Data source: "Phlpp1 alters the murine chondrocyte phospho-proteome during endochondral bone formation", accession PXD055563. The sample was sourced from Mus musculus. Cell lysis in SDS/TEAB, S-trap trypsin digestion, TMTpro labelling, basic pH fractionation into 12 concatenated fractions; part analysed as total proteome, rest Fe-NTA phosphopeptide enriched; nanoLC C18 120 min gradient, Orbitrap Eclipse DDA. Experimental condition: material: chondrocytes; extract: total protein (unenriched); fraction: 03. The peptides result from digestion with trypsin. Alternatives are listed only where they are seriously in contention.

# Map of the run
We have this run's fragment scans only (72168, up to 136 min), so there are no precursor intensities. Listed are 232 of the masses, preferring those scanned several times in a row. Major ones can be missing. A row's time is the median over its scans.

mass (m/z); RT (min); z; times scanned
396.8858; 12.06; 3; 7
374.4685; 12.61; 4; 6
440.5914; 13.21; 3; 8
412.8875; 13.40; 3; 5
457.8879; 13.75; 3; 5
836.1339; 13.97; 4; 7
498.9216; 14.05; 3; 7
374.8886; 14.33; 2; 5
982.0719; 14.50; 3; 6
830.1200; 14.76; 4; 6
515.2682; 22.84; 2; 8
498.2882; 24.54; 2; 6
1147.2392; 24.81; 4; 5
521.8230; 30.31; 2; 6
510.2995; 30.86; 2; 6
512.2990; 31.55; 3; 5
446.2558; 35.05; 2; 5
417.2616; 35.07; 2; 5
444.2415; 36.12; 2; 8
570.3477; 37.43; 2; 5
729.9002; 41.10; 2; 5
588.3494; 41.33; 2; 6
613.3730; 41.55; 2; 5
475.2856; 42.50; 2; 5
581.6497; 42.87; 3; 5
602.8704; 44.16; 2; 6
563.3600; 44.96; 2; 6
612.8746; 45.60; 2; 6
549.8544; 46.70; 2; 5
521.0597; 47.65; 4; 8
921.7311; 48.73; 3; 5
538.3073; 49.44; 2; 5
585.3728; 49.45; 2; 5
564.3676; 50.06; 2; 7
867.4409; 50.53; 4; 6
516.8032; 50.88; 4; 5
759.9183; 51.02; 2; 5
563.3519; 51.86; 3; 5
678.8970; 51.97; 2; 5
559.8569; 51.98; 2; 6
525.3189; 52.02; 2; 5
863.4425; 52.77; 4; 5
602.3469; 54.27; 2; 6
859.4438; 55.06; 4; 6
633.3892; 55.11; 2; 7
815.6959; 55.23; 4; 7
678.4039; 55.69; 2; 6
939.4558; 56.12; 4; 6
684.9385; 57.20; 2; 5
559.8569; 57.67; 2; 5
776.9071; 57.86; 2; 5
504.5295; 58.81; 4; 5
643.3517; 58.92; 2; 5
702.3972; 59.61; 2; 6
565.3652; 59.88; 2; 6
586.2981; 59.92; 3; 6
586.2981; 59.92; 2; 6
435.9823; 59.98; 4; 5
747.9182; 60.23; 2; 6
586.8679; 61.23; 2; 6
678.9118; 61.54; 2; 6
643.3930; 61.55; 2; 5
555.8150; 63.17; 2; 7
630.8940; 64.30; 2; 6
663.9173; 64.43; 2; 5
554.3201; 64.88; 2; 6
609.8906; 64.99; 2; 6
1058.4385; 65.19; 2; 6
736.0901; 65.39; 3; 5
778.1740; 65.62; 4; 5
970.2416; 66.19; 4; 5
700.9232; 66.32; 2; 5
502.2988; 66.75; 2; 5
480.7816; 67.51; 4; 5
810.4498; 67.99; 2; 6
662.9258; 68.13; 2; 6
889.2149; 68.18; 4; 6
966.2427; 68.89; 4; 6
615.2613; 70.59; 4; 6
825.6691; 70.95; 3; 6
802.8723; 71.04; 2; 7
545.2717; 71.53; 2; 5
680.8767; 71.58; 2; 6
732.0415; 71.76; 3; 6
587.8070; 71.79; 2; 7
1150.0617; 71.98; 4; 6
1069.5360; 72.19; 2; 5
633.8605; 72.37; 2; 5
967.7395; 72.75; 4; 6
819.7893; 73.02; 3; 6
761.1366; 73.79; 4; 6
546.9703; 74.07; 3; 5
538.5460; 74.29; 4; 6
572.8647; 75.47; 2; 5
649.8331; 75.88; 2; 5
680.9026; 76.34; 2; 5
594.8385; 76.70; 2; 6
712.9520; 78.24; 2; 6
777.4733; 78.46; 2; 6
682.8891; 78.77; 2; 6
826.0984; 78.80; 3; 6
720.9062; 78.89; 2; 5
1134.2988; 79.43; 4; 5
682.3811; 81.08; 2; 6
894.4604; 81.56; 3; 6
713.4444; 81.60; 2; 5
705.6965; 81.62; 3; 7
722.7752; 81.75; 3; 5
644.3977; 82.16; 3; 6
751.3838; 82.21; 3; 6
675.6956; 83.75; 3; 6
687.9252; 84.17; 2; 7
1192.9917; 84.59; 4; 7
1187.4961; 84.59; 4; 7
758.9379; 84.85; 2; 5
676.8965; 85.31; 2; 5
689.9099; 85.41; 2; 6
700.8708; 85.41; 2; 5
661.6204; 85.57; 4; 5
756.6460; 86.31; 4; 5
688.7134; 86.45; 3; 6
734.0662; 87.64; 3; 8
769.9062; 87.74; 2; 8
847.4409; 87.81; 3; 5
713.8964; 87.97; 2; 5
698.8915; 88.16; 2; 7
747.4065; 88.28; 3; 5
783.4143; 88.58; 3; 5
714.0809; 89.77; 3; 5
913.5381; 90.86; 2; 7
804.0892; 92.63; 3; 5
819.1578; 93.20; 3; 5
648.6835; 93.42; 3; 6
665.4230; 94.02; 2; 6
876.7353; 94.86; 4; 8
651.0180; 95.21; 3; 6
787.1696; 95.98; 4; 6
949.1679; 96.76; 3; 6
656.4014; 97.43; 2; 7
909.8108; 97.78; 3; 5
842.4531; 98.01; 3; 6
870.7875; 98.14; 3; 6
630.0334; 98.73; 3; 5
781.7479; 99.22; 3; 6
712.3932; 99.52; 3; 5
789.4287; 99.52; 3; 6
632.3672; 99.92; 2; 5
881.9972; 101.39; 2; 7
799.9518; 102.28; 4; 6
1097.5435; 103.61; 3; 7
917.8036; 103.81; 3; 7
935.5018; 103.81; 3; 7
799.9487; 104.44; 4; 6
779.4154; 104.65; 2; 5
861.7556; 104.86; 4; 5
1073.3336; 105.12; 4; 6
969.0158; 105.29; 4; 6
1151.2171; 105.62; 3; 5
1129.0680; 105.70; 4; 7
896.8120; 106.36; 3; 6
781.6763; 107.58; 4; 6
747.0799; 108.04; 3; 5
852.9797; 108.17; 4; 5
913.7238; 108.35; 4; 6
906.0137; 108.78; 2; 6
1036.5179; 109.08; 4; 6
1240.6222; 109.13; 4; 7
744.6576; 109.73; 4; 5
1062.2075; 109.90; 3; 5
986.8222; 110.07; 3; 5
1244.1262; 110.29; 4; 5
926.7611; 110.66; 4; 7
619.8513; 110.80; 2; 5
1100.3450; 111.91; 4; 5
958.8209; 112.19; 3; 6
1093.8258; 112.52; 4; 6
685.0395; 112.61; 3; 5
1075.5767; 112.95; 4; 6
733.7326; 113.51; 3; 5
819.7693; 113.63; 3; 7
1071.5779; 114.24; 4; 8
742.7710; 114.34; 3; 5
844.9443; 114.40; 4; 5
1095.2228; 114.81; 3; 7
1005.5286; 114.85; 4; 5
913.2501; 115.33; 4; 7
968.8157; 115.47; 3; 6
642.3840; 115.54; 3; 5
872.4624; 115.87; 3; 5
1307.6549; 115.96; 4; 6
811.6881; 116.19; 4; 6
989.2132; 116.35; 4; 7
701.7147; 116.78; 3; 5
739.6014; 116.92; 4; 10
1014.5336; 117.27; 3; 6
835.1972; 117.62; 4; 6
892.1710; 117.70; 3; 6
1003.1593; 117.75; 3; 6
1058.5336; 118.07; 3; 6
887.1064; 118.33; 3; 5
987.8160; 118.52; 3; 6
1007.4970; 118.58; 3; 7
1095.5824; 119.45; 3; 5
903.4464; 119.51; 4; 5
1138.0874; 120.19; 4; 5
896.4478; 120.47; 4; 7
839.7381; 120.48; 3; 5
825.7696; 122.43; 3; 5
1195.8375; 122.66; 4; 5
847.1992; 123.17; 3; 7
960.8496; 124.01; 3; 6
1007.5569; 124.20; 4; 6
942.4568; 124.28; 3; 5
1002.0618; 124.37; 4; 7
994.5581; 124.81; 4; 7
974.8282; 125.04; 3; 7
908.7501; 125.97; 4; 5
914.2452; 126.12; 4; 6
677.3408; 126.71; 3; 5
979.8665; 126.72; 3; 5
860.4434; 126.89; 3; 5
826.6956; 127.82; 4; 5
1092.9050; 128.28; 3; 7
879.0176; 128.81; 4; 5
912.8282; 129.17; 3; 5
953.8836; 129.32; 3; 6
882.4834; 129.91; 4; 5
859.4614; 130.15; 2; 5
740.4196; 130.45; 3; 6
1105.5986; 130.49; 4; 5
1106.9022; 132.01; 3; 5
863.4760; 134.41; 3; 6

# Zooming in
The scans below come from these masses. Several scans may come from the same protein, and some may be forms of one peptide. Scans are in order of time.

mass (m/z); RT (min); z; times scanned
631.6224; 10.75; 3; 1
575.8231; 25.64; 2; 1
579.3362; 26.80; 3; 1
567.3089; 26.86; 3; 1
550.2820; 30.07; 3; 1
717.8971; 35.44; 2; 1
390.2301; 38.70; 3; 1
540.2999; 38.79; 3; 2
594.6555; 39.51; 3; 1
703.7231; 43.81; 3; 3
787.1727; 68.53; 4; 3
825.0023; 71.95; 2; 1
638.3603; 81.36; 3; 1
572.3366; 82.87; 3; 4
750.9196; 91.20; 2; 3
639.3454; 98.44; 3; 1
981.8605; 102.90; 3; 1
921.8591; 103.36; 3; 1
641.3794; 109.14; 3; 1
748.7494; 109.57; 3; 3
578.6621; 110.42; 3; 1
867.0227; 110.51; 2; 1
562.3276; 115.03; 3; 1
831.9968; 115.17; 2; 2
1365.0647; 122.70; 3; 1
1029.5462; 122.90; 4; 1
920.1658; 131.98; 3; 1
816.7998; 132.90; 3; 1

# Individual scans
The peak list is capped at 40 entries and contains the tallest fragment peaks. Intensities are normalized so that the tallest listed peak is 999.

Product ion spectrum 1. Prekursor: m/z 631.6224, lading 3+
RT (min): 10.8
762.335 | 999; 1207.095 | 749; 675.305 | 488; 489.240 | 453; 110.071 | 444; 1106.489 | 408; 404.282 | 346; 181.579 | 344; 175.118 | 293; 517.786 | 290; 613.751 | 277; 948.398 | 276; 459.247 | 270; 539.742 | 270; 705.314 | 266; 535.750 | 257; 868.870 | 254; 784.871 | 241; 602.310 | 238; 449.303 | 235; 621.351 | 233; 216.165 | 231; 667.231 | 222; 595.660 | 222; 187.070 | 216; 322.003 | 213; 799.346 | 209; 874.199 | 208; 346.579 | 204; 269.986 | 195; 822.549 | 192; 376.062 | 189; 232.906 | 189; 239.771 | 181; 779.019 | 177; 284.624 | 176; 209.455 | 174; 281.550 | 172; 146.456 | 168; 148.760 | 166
Best candidate: no reliable match

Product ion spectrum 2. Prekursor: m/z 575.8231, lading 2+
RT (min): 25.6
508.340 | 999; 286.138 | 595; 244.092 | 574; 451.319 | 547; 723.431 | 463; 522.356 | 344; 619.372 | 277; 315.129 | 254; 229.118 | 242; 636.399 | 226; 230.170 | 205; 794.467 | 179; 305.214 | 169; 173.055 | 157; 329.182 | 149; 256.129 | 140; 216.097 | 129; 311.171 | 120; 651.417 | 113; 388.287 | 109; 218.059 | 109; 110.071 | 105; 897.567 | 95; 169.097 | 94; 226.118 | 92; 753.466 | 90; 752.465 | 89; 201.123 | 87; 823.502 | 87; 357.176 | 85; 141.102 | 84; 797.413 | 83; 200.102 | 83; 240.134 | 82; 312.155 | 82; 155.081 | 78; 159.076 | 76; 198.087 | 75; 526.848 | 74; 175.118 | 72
Best candidate: IDGAASQGK[+304.2071]
Confidence in the match: 99%
Identified fragments:
y1: 451.319
y2: 508.340
y3: 636.399
y4: 723.431
y5: 794.467
b2: 229.118
b3: 286.138
b4: 357.176
y3-NH3: 619.372
a2: 201.123
a4: 329.182
int. AS: 159.076
int. DG: 173.055
int. SQ-H2O: 198.087
int. GAA: 200.102
int. SQ: 216.097
int. DGA: 244.092
int. DGAA: 315.129
whole tag: 305.214

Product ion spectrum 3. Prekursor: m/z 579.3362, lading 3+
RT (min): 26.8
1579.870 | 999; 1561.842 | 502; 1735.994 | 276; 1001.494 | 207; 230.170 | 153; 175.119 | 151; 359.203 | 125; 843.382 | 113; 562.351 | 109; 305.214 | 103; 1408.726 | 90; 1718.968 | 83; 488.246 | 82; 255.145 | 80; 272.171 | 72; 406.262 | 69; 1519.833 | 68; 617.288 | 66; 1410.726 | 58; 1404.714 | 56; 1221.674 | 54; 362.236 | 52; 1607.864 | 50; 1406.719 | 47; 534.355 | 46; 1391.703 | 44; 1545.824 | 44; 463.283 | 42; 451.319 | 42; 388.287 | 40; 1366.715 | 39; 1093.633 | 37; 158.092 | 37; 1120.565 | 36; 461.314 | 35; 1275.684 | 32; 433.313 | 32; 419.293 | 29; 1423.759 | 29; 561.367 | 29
Best candidate: [+304.2071]-RK[+304.2071]PEEESPR
Confidence in the match: 99%
Identified fragments:
y1: 175.119
y2: 272.171
y3: 359.203
y4: 488.246
y5: 617.288
y7: 843.382
y8: 1275.684
b1: 461.314
y1-NH3: 158.092
y2-NH3: 255.145
p: 1735.994
whole tag: 305.214

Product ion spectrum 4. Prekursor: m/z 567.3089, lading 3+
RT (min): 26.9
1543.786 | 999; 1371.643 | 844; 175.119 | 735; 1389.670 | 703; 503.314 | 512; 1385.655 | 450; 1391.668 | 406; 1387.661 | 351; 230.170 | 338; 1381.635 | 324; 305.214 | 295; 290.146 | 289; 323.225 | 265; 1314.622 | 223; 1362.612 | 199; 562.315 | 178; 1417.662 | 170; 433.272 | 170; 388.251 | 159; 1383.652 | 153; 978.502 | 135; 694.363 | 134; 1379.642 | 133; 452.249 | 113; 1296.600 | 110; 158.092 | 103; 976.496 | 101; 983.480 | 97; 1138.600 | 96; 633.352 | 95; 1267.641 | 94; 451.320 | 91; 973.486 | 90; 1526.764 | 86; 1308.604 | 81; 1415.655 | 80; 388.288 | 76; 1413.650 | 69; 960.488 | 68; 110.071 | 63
Best candidate: [+304.2071]-QEASEK[+304.2071]EDR
Confidence in the match: 99%
Identified fragments:
y1: 175.119
y2: 290.146
y7: 1138.600
y8: 1267.641
b1: 433.272
b2: 562.315
b3: 633.352
y1-NH3: 158.092
whole tag: 305.214

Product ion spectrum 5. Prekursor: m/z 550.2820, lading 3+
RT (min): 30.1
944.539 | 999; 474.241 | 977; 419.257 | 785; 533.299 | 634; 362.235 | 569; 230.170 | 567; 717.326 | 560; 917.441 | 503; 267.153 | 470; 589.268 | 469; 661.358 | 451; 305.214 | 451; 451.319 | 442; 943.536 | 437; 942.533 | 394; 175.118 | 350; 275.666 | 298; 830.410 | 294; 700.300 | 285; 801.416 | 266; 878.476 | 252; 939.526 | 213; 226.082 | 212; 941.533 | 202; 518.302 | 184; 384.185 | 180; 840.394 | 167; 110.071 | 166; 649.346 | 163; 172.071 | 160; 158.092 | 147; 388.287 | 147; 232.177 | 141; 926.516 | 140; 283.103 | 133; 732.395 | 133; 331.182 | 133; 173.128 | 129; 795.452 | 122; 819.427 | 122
Best candidate: [+304.2071]-TNYSM[+15.9949]AQSTGLR
Confidence in the match: 40%
Identified fragments:
y1: 175.118
y5: 533.299
y5(2+): 267.153
y6: 661.358
y6(2+): 331.182
y7: 732.395
y1-NH3: 158.092
whole tag: 305.214

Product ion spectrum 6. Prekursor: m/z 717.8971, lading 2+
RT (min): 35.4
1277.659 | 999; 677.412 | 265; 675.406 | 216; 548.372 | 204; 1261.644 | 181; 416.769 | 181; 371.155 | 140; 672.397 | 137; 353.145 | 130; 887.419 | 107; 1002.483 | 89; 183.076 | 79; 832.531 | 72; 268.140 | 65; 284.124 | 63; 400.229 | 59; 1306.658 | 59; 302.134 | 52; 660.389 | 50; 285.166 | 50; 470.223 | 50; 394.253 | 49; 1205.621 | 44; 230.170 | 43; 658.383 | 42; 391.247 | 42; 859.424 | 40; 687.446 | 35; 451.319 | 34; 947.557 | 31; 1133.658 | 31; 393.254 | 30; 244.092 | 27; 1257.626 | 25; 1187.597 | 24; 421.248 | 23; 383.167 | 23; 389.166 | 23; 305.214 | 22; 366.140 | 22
Best candidate: [+42.0106]-SATSVDQRPK[+304.2071]
Confidence in the match: 99%
Identified fragments:
y1: 451.319
y2: 548.372
y4: 832.531
y5: 947.557
y7: 1133.658
b3: 302.134
b4: 389.166
b8: 887.419
y3-NH3: 687.446
b2-H2O: 183.076
b3-H2O: 284.124
b4-H2O: 371.155
b5-H2O: 470.223
a8: 859.424
whole tag: 305.214

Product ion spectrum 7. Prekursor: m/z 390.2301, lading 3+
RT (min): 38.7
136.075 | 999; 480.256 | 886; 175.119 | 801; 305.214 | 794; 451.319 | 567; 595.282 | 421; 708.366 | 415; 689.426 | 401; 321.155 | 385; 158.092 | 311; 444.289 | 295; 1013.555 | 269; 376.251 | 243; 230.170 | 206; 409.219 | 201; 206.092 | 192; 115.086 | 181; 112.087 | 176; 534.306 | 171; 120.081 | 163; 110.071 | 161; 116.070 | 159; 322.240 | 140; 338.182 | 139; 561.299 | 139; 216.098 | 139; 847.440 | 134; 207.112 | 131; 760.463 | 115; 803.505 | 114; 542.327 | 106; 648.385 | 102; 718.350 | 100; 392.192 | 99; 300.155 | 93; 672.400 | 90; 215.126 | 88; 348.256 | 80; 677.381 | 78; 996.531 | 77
Best candidate: [+304.2071]-RLDAAYR
Confidence in the match: 99%
Identified fragments:
y1: 175.119
y2: 338.182
y3: 409.219
y4: 480.256
y5: 595.282
y6: 708.366
b3: 689.426
b4: 760.463
y1-NH3: 158.092
y2-NH3: 321.155
y3-NH3: 392.192
b3-NH3: 672.400
int. LDA: 300.155
imm R-NH3: 112.087
imm Y: 136.075
whole tag: 305.214

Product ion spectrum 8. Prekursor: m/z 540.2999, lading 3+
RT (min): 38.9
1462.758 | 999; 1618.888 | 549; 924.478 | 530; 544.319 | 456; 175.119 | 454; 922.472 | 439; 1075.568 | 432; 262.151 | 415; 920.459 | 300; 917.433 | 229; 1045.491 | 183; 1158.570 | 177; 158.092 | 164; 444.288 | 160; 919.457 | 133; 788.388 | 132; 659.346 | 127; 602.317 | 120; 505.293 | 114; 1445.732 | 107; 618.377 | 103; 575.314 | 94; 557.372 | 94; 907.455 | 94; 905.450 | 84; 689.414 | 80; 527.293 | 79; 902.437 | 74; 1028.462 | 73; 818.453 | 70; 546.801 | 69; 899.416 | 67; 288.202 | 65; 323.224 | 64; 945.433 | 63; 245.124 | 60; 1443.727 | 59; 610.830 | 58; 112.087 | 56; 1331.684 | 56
Best candidate: [+304.2071]-RLQEEDQQLR
Confidence in the match: 99%
Identified fragments:
y1: 175.119
y2: 288.202
y4: 544.319
y5: 659.346
y6: 788.388
y7: 917.433
y8: 1045.491
y9: 1158.570
b6: 1075.568
b7(2+): 602.317
b8: 1331.684
y1-NH3: 158.092
y4-NH3: 527.293
y7-H2O: 899.416
y8-NH3: 1028.462
b2-NH3: 557.372
p: 1618.888
imm R-NH3: 112.087

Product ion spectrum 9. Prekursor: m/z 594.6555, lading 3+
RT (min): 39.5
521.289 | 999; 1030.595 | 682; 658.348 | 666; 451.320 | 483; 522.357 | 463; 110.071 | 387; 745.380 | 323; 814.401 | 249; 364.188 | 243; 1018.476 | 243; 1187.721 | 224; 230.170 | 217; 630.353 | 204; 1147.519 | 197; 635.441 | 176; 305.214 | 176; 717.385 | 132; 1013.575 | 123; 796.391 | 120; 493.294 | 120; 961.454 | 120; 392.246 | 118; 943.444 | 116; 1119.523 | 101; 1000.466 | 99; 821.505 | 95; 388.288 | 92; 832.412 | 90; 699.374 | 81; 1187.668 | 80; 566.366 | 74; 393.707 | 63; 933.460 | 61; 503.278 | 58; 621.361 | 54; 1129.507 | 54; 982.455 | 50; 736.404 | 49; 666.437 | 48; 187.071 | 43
Best candidate: [+304.2071]-SEHSSEGELAK[+304.2071]
Confidence in the match: 99%
Identified fragments:
y1: 451.320
y2: 522.357
y3: 635.441
y5: 821.505
b1: 392.246
b2: 521.289
b3: 658.348
b4: 745.380
b5: 832.412
b6: 961.454
b7: 1018.476
b8: 1147.519
b2-H2O: 503.278
b4-H2O(2+): 364.188
b5-H2O: 814.401
b6-H2O: 943.444
b7-H2O: 1000.466
b8-H2O: 1129.507
a2: 493.294
a3: 630.353
a4: 717.385
a6: 933.460
a8: 1119.523
int. EG: 187.071
imm H: 110.071
whole tag: 305.214

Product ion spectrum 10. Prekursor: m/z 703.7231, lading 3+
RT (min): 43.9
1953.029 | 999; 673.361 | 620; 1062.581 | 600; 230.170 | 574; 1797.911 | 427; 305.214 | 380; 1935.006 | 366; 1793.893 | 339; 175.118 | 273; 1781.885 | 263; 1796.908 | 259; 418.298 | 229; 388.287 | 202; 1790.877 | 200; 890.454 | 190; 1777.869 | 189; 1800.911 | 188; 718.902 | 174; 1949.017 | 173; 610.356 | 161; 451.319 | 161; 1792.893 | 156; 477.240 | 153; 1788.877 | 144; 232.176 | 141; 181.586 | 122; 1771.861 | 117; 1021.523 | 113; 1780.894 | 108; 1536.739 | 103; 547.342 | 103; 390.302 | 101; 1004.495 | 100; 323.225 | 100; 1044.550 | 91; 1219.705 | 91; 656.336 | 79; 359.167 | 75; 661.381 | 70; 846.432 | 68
Best candidate: [+304.2071]-LENNDNK[+304.2071]PVTNSR
Confidence in the match: 99%
Identified fragments:
y1: 175.118
y4: 477.240
y6: 673.361
y8: 1219.705
y8(2+): 610.356
y12(2+): 846.432
b1: 418.298
b2: 547.342
b3: 661.381
b5: 890.454
b6: 1004.495
b7(2+): 718.902
y3-NH3: 359.167
y6-NH3: 656.336
a1: 390.302
whole tag: 305.214

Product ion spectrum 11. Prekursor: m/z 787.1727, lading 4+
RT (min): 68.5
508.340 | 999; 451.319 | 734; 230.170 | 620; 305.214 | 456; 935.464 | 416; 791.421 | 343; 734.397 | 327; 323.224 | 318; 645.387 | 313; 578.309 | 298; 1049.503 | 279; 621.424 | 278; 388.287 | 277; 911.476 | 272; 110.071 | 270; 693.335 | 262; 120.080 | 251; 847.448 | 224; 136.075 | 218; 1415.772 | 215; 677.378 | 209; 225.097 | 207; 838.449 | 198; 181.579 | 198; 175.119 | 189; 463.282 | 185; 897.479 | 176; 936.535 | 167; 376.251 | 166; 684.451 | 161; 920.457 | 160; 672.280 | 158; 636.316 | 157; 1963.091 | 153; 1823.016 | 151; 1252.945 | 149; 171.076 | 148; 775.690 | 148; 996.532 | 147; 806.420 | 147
Best candidate: [+304.2071]-SADVGGEEPK[+304.2071]DQVATSESELGK[+304.2071]
Confidence in the match: 99%
Identified fragments:
y1: 451.319
y2: 508.340
y3: 621.424
b2: 463.282
b3: 578.309
b4: 677.378
b5: 734.397
b6: 791.421
b7: 920.457
b8: 1049.503
b11(2+): 847.448
b12(2+): 911.476
b14(2+): 996.532
b11-H2O(2+): 838.449
int. PK[+304.2071]D: 645.387
whole tag: 305.214

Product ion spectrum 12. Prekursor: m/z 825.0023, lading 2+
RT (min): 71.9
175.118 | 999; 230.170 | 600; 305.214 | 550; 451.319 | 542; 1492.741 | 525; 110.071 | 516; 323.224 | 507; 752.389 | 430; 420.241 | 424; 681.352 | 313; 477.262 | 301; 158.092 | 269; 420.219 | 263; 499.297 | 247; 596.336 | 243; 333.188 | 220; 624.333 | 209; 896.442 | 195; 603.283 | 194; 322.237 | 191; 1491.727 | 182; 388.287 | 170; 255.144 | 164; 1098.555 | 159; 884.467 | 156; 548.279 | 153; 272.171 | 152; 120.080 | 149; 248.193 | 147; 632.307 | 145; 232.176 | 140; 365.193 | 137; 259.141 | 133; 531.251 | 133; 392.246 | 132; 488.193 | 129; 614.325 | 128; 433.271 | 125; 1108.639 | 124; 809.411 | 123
Best candidate: unknown

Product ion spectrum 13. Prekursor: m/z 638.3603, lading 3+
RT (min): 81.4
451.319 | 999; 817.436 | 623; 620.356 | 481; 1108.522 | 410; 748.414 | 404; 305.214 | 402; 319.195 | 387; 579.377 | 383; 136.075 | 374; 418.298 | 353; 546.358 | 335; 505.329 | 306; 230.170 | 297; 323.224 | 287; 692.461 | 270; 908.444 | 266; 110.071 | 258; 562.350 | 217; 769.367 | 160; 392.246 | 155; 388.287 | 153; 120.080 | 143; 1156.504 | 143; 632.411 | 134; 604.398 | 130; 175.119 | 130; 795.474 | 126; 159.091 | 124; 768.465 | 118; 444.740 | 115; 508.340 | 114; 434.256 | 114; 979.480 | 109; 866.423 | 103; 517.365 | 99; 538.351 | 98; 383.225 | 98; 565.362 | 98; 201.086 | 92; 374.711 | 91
Best candidate: [+304.2071]-SLDQC[+57.0215]AEILQK[+304.2071]
Confidence in the match: 99%
Identified fragments:
y1: 451.319
y2: 579.377
y3: 692.461
b1: 392.246
b2: 505.329
b3: 620.356
b4: 748.414
b5: 908.444
b6: 979.480
b7: 1108.522
y2-NH3: 562.350
int. AE: 201.086
whole tag: 305.214

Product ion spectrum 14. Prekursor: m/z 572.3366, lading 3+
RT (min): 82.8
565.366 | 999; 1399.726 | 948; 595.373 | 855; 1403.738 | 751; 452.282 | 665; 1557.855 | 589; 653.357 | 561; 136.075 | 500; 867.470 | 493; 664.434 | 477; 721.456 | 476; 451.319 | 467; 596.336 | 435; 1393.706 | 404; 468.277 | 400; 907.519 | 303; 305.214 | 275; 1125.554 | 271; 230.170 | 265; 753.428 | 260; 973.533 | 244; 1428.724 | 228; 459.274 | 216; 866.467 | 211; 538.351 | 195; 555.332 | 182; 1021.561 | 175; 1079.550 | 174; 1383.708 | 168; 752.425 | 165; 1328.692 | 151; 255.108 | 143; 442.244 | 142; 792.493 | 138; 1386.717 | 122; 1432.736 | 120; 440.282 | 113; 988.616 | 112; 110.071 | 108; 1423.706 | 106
Best candidate: [+304.2071]-FIVGADNVGSK[+304.2071]
Confidence in the match: 99%
Identified fragments:
y1: 451.319
y2: 538.351
y3: 595.373
b1: 452.282
b2: 565.366
b3: 664.434
b4: 721.456
b5: 792.493
b6: 907.519
b7: 1021.561
whole tag: 305.214

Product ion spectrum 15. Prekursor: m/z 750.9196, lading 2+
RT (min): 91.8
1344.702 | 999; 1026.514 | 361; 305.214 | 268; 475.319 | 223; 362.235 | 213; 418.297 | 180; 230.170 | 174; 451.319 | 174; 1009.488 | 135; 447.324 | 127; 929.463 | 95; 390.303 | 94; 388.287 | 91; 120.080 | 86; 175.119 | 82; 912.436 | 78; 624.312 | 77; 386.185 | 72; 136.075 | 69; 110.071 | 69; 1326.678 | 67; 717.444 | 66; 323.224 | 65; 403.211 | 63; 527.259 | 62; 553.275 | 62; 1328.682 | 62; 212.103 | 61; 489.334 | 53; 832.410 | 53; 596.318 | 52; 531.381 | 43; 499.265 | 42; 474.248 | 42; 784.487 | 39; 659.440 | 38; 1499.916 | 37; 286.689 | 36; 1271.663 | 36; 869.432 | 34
Best candidate: [+304.2071]-GLPPPFNAPMR
Confidence in the match: 99%
Identified fragments:
y1: 175.119
y3: 403.211
y4: 474.248
y7: 832.410
y8: 929.463
y9: 1026.514
b1: 362.235
b2: 475.319
y3-NH3: 386.185
y8-NH3: 912.436
y9-NH3: 1009.488
a2: 447.324
int. PPFNA: 527.259
int. PPPFN: 553.275
int. PPPFNA: 624.312
imm F: 120.080
whole tag: 305.214

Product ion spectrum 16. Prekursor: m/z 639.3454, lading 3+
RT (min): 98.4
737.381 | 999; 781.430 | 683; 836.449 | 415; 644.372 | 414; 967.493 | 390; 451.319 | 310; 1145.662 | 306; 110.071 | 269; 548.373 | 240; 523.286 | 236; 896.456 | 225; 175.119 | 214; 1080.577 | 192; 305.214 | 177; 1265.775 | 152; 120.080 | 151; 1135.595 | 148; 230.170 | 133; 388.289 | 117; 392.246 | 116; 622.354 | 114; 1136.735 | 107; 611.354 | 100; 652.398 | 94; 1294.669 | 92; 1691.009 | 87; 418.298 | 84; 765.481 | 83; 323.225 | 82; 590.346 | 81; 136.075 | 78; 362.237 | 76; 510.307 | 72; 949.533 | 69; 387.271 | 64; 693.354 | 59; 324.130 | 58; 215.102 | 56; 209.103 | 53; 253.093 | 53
Best candidate: [+304.2071]-SMVDVLADHAGELVR
Confidence in the match: 99%
Identified fragments:
y1: 175.119
y3: 387.271
y6: 644.372
y7: 781.430
y8: 896.456
y9: 967.493
y10: 1080.577
y12: 1294.669
b1: 392.246
b2: 523.286
b3: 622.354
b4: 737.381
b5: 836.449
b6: 949.533
b8: 1135.595
int. HA: 209.103
int. VD: 215.102
int. DH: 253.093
int. ADH: 324.130
imm H: 110.071
whole tag: 305.214

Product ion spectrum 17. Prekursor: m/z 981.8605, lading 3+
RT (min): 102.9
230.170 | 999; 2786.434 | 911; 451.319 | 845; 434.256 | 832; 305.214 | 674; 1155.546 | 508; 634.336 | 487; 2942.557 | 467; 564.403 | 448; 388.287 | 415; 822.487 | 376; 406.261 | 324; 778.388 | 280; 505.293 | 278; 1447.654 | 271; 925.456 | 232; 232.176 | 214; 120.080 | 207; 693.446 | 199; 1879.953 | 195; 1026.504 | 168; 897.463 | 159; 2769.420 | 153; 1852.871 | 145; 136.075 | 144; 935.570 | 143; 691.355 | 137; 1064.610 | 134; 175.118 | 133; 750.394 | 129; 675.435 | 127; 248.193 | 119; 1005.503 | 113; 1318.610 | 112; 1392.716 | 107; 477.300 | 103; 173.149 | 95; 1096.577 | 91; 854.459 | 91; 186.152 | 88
Best candidate: [+304.2071]-EAEGSFTEYEK[+304.2071]EIEELK[+304.2071]
Confidence in the match: 99%
Identified fragments:
y1: 451.319
y2: 564.403
y3: 693.446
y4: 822.487
y5: 935.570
y6: 1064.610
b1: 434.256
b2: 505.293
b3: 634.336
b4: 691.355
b5: 778.388
b6: 925.456
b7: 1026.504
b8: 1155.546
b9: 1318.610
b10: 1447.654
b11: 1879.953
y3-H2O: 675.435
a1: 406.261
a2: 477.300
a5: 750.394
a6: 897.463
int. EYEK[+304.2071]: 854.459
imm F: 120.080
imm Y: 136.075
whole tag: 305.214

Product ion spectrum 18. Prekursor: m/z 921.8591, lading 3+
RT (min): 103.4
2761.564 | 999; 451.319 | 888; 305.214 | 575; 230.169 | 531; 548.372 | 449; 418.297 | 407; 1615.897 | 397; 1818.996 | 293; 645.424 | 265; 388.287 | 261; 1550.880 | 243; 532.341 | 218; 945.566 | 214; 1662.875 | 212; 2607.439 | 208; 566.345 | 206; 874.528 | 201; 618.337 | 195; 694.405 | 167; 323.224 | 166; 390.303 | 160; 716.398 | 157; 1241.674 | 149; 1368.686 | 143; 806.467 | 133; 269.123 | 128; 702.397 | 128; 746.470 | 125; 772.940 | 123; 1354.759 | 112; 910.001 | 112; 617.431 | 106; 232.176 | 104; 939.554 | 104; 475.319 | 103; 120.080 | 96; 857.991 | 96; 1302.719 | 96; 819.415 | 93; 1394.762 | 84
Best candidate: unknown

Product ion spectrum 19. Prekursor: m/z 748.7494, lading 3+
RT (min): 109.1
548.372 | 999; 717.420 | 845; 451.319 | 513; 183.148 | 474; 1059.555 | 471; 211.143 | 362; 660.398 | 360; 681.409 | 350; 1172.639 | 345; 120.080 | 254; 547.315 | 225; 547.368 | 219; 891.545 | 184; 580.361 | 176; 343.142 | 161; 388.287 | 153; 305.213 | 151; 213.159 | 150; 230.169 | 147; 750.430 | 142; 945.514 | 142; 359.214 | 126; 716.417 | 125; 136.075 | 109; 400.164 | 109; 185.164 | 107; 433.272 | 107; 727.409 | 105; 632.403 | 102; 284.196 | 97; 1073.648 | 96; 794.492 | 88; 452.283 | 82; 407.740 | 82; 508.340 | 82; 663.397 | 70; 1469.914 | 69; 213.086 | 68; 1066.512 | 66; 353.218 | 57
Best candidate: VLALSVETEYTFPLTEK[+304.2071]
Confidence in the match: 90%
Identified fragments:
y1: 451.319
y2: 580.361
y3: 681.409
y4: 794.492
y5: 891.545
b2: 213.159
b3: 284.196
y3-H2O: 663.397
a2: 185.164
imm F: 120.080
imm Y: 136.075
whole tag: 305.213

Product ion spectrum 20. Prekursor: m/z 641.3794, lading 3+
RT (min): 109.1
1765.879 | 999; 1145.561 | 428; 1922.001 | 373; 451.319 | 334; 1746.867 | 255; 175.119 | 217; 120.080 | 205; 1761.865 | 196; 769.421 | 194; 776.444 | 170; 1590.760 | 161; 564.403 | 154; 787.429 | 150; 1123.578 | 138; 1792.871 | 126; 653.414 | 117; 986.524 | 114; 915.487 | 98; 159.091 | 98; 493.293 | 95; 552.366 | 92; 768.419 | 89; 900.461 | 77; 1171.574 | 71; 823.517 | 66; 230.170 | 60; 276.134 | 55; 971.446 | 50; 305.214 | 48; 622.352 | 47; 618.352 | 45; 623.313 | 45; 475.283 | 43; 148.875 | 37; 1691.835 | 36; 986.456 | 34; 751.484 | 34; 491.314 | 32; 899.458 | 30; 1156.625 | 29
Best candidate: [+304.2071]-TSFFQALGITTK[+304.2071]
Confidence in the match: 99%
Identified fragments:
y1: 451.319
y2: 552.366
y3: 653.414
y5: 823.517
b2: 493.293
b4: 787.429
b5: 915.487
b6: 986.524
b8: 1156.625
b2-H2O: 475.283
b3-H2O: 622.352
b4-H2O: 769.421
imm F: 120.080
whole tag: 305.214

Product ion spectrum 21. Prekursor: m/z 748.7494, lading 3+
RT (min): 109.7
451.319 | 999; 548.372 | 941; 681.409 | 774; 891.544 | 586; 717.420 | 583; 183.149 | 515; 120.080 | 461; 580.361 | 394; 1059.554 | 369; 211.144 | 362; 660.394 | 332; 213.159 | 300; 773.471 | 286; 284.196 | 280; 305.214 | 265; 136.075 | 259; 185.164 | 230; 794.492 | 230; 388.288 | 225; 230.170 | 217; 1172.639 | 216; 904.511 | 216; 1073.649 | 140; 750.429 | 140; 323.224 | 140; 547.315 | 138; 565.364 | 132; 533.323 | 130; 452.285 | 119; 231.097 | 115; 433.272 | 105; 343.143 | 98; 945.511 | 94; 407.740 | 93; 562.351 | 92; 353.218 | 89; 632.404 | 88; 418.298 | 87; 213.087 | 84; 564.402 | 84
Same precursor as scan 19. Shared peaks include scan 19's b2, b3, y1, y2, y3, y4 and y5.
Best candidate: VLALSVETEYTFPLTEK[+304.2071]
Confidence in the match: 90%
Identified fragments:
y1: 451.319
y2: 580.361
y3: 681.409
y4: 794.492
y5: 891.544
b2: 213.159
b3: 284.196
y2-H2O: 562.351
b6-H2O: 565.364
a2: 185.164
int. PL-CO: 183.149
int. PL: 211.144
int. ET-H2O: 213.087
int. ET: 231.097
imm F: 120.080
imm Y: 136.075
whole tag: 305.214

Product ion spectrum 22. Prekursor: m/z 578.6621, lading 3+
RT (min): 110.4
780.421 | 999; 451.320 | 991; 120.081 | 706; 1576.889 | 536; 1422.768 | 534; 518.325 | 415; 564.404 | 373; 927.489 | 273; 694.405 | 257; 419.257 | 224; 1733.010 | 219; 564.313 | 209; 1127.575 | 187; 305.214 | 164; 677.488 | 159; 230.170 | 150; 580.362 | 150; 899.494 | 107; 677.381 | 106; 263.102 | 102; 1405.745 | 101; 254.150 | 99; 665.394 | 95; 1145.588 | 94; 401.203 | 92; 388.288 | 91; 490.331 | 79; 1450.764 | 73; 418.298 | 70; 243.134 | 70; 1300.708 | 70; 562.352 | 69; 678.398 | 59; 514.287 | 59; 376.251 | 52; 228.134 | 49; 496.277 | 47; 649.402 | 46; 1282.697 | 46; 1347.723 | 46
Best candidate: [+304.2071]-NVFDFLNEK[+304.2071]
Confidence in the match: 99%
Identified fragments:
y1: 451.320
y2: 580.362
y3: 694.405
b1: 419.257
b2: 518.325
b3: 665.394
b4: 780.421
b5: 927.489
y2-H2O: 562.352
y3-NH3: 677.381
a2: 490.331
a5: 899.494
int. LN: 228.134
int. FD: 263.102
imm F: 120.081
whole tag: 305.214

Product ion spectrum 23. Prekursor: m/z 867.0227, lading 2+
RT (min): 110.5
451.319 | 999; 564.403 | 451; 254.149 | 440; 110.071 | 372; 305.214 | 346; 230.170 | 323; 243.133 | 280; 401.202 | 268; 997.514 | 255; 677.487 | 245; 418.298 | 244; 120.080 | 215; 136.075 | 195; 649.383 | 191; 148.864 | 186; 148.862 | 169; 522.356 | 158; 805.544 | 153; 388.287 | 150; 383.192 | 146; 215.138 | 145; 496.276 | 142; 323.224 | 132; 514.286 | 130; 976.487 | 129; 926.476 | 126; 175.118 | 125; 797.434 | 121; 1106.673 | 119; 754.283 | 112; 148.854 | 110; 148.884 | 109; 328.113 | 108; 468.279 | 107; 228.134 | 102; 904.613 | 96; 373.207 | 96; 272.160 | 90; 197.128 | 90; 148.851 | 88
Best candidate: GTIEILSDVQLIK[+304.2071]
Confidence in the match: 99%
Identified fragments:
y1: 451.319
y2: 564.403
y3: 677.487
y4: 805.544
y5: 904.613
y7: 1106.673
b3: 272.160
b4: 401.202
b5: 514.286
b3-H2O: 254.149
b4-H2O: 383.192
b5-H2O: 496.276
a4: 373.207
int. TI-H2O: 197.128
int. TI: 215.138
int. VQ: 228.134
int. IE: 243.133
whole tag: 305.214

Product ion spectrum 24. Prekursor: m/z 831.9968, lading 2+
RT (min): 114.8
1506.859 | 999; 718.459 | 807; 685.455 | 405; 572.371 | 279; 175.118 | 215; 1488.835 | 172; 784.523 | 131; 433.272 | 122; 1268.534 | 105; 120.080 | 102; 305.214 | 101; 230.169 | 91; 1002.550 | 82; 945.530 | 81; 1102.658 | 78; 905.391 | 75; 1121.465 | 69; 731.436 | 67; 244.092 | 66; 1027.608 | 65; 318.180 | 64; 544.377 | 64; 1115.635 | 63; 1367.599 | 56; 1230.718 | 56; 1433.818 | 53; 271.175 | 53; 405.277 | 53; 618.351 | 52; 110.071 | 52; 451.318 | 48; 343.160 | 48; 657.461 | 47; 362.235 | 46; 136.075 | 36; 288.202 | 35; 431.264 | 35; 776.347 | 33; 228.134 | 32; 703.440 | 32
Best candidate: [+304.2071]-QQGLVDGLFLLR
Confidence in the match: 99%
Identified fragments:
y1: 175.118
y2: 288.202
y6: 718.459
y10: 1102.658
y11: 1230.718
b1: 433.272
b3: 618.351
b4: 731.436
b6: 945.530
b7: 1002.550
b8: 1115.635
y2-NH3: 271.175
a1: 405.277
a4: 703.440
int. GLF: 318.180
int. GLFL: 431.264
imm F: 120.080
whole tag: 305.214
Apparently also in the isolation window: [+304.2071]-GPLLVQDVVFTDEMAHFDR (3+, m/z 831.76): b3 572.371, b4 685.455, y6 776.347, b5 784.523, y7 905.391, b7 1027.608, y9 1121.465, y10 1268.534, y11 1367.599

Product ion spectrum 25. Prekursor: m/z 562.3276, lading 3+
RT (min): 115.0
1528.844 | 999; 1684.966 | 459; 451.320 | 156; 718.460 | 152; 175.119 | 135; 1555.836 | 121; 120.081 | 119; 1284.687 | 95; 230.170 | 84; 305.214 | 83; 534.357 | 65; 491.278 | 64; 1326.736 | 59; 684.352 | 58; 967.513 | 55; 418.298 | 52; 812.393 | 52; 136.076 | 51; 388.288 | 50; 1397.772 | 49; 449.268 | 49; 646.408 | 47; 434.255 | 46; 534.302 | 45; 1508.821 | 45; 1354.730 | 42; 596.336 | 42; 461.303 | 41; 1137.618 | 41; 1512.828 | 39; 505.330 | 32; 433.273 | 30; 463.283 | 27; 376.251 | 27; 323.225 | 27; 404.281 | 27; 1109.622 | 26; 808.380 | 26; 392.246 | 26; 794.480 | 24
Against scan 24, this peptide measures about 21.98 Da heavier. The peaks in common include scan 24's b1, y1 and y6. Shifted by that mass: scan 24's b6 to 967.513, b8 to 1137.618.
Best candidate: [+304.2071]-QQGLVDGLFLLR with a sodium ion in place of a proton (+21.982 Da) (unlocalised)
Confidence in the match: 90%
Identified fragments:
y1: 175.119
y6: 718.460
b1: 433.273
b6: 967.513
b8: 1137.618
b9: 1284.687
b10: 1397.772
a8: 1109.622
p: 1684.966
imm F: 120.081
whole tag: 305.214

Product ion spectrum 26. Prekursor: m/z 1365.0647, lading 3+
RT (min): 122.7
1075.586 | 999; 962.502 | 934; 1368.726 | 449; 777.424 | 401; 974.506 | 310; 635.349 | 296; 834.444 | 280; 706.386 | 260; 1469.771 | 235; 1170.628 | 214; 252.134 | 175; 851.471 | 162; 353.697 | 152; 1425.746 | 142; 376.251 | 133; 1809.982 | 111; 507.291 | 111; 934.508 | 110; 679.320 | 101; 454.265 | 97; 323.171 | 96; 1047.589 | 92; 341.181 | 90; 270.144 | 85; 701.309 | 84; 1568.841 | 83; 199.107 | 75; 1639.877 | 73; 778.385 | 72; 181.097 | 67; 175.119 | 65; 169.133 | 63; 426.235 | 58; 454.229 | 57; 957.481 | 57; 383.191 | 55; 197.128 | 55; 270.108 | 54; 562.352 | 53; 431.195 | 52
Best candidate: [+304.2071]-AMQAAGQIPATALLPTMTPDGLAVTPTPVPVVGSQMTR
Confidence in the match: 99%
Identified fragments:
y1: 175.119
y6: 679.320
y7: 778.385
y9: 974.506
y11: 1170.628
y13: 1368.726
y14: 1469.771
y15: 1568.841
y16: 1639.877
y18: 1809.982
y28(2+): 1425.746
b1: 376.251
b2: 507.291
b3: 635.349
b4: 706.386
b5: 777.424
b6: 834.444
b7: 962.502
b8: 1075.586
y9-NH3: 957.481
a7: 934.508
a8: 1047.589
int. PV-CO: 169.133
int. PT-H2O: 181.097
int. PV: 197.128
int. PT: 199.107
int. PAT-H2O: 252.134
int. PDG: 270.108
int. PAT: 270.144
int. PATA: 341.181
int. PDGL: 383.191
int. PTMT: 431.195
int. PDGLA: 454.229
int. PATAL: 454.265

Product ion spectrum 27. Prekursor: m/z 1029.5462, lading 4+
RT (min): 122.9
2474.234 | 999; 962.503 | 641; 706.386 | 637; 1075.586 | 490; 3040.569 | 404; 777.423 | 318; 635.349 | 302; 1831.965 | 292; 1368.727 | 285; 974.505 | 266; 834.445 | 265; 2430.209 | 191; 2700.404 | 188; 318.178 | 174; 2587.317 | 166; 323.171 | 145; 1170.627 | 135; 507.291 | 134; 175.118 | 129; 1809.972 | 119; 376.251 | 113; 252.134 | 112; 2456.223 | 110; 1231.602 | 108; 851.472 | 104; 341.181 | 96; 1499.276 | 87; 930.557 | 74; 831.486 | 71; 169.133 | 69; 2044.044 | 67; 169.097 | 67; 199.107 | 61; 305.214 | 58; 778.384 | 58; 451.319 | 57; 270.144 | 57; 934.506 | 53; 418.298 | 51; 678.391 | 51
Best candidate: [+304.2071]-AMQAAGQIPATALLPTMTPDGLAVTPTPVPVVGSQMTR plus a sodium ion in place of a proton (+21.982 Da), site not determined
Confidence in the match: 40%
Identified fragments:
y1: 175.118
y7: 778.384
y9: 974.505
y11: 1170.627
y13: 1368.727
y18: 1809.972
y20: 2044.044
y24: 2474.234
y25: 2587.317
y26: 2700.404
y30: 3040.569
b1: 376.251
b2: 507.291
b3: 635.349
b4: 706.386
b5: 777.423
b6: 834.445
b7: 962.503
b8: 1075.586
y24-H2O: 2456.223
a4: 678.391
a7: 934.506
int. PA: 169.097
int. PT: 199.107
int. PAT-H2O: 252.134
int. PAT: 270.144
int. PATA: 341.181
whole tag: 305.214

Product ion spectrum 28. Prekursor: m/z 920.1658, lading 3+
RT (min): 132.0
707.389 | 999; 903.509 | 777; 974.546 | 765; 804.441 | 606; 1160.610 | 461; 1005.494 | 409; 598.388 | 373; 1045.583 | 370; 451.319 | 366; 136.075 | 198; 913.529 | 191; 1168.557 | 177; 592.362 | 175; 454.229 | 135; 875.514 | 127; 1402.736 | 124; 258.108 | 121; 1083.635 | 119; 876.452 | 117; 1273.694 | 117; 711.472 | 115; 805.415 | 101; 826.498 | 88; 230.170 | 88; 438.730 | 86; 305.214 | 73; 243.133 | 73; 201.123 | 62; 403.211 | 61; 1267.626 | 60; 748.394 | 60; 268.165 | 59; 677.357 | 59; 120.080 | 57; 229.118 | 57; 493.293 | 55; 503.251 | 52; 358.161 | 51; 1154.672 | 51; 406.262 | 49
Best candidate: [+304.2071]-TSVDPVAADLEMAAGLSDIFK[+304.2071]
Confidence in the match: 99%
Identified fragments:
y1: 451.319
y2: 598.388
y3: 711.472
y4: 826.498
y5: 913.529
y7: 1083.635
y8: 1154.672
b1: 406.262
b2: 493.293
b3: 592.362
b4: 707.389
b5: 804.441
b6: 903.509
b7: 974.546
b8: 1045.583
b9: 1160.610
b10: 1273.694
b11: 1402.736
a6: 875.514
int. LS: 201.123
int. DL: 229.118
int. LE: 243.133
int. AAD: 258.108
int. PVA: 268.165
int. DLE: 358.161
int. PVAAD: 454.229
imm F: 120.080
whole tag: 305.214

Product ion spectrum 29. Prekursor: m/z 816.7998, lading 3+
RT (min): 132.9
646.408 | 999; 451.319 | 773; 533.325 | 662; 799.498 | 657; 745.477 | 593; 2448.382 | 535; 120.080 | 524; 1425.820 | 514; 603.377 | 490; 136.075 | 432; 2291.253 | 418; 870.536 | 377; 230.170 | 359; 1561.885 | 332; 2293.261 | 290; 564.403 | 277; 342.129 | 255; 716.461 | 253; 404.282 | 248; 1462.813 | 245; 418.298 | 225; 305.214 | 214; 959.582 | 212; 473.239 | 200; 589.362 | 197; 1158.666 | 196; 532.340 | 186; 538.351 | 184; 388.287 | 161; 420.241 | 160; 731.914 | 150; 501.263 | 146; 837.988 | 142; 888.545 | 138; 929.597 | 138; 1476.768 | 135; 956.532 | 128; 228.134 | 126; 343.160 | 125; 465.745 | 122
Best candidate: [+304.2071]-DTAHTRAERNILESVK[+304.2071]
Confidence in the match: 25%
Alternatives: [+304.2071]-DEFTIIPVLVGALSESK[+304.2071] plus a sodium ion in place of a proton (+21.982 Da), site not determined (20%)
Identified fragments, taking the likeliest candidate:
y1: 451.319
b1: 420.241
p: 2448.382
whole tag: 305.214

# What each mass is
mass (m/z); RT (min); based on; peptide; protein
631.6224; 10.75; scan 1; unknown; -
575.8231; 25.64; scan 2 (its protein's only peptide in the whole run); IDGAASQGK[+304.2071]; Rheb (rests on one peptide)
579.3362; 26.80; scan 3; [+304.2071]-RK[+304.2071]PEEESPR; Nasp
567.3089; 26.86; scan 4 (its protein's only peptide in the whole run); [+304.2071]-QEASEK[+304.2071]EDR; Lrrc47 (rests on one peptide)
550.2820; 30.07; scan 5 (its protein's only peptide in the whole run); [+304.2071]-TNYSM[+15.9949]AQSTGLR (only a guess); Il1rapl2, if the peptide is right (rests on one peptide)
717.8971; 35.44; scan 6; [+42.0106]-SATSVDQRPK[+304.2071]; Ythdf3
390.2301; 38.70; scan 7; [+304.2071]-RLDAAYR; Ythdf3 (or a close relative)
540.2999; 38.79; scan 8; [+304.2071]-RLQEEDQQLR; Grb10
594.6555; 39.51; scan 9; [+304.2071]-SEHSSEGELAK[+304.2071]; Bsg
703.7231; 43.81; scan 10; [+304.2071]-LENNDNK[+304.2071]PVTNSR; Ythdf3 (or a close relative)
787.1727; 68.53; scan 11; [+304.2071]-SADVGGEEPK[+304.2071]DQVATSESELGK[+304.2071]; Nasp
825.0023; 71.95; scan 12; unknown; -
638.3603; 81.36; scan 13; [+304.2071]-SLDQC[+57.0215]AEILQK[+304.2071]; Zgpat
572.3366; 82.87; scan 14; [+304.2071]-FIVGADNVGSK[+304.2071]; Rplp0
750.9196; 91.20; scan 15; [+304.2071]-GLPPPFNAPMR; Grb10
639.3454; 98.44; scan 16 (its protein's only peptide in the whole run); [+304.2071]-SMVDVLADHAGELVR; Runx3 (rests on one peptide)
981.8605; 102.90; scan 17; [+304.2071]-EAEGSFTEYEK[+304.2071]EIEELK[+304.2071]; Nasp
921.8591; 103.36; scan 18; unknown; -
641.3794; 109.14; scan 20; [+304.2071]-TSFFQALGITTK[+304.2071]; Rplp0
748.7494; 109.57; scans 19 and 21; VLALSVETEYTFPLTEK[+304.2071]; Rplp0
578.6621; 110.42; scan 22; [+304.2071]-NVFDFLNEK[+304.2071]; Zgpat
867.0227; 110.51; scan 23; GTIEILSDVQLIK[+304.2071]; Rplp0
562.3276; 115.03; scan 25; [+304.2071]-QQGLVDGLFLLR + a sodium ion in place of a proton (+21.982 Da) (site open); Grb10
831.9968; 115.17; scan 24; [+304.2071]-QQGLVDGLFLLR; Grb10
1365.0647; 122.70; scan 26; [+304.2071]-AMQAAGQIPATALLPTMTPDGLAVTPTPVPVVGSQMTR; U2af2
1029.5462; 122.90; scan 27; [+304.2071]-AMQAAGQIPATALLPTMTPDGLAVTPTPVPVVGSQMTR with a sodium ion in place of a proton (+21.982 Da); the site is not settled (only a guess); U2af2, if the peptide is right
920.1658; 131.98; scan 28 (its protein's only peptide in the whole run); [+304.2071]-TSVDPVAADLEMAAGLSDIFK[+304.2071]; Ccdc127 (rests on one peptide)
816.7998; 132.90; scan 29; [+304.2071]-DTAHTRAERNILESVK[+304.2071] (only a guess); -

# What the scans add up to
- Scans 3, 11 and 17: 3 peptides of Nuclear autoantigenic sperm protein (Nasp, Q99MD9). These scans cover residues 304-325, 613-629 and 706-714 of its 773 residues.
- Scans 6, 7 and 10: 3 peptides of YTH domain-containing family protein 3 (Ythdf3, Q8BYK6). These scans cover residues 2-11, 447-453 and 521-533 of its 585 residues. 2 of the peptides could also come from a close relative.
- Scans 8, 15, 24 and 25: 3 peptides of Growth factor receptor-bound protein 10 (Grb10, Q60760). These scans cover residues 66-75, 442-452 and 536-547 of its 621 residues.
- Scans 13 and 22: 2 peptides of Zinc finger CCCH-type with G patch domain-containing protein (Zgpat, Q8VDM1). These scans cover residues 353-363 and 393-401 of its 511 residues.
- Scans 14, 19, 20, 21 and 23: 4 peptides of Large ribosomal subunit protein uL10 (Rplp0, P14869). These scans cover residues 28-38, 135-146, 150-162 and 248-264 of its 317 residues.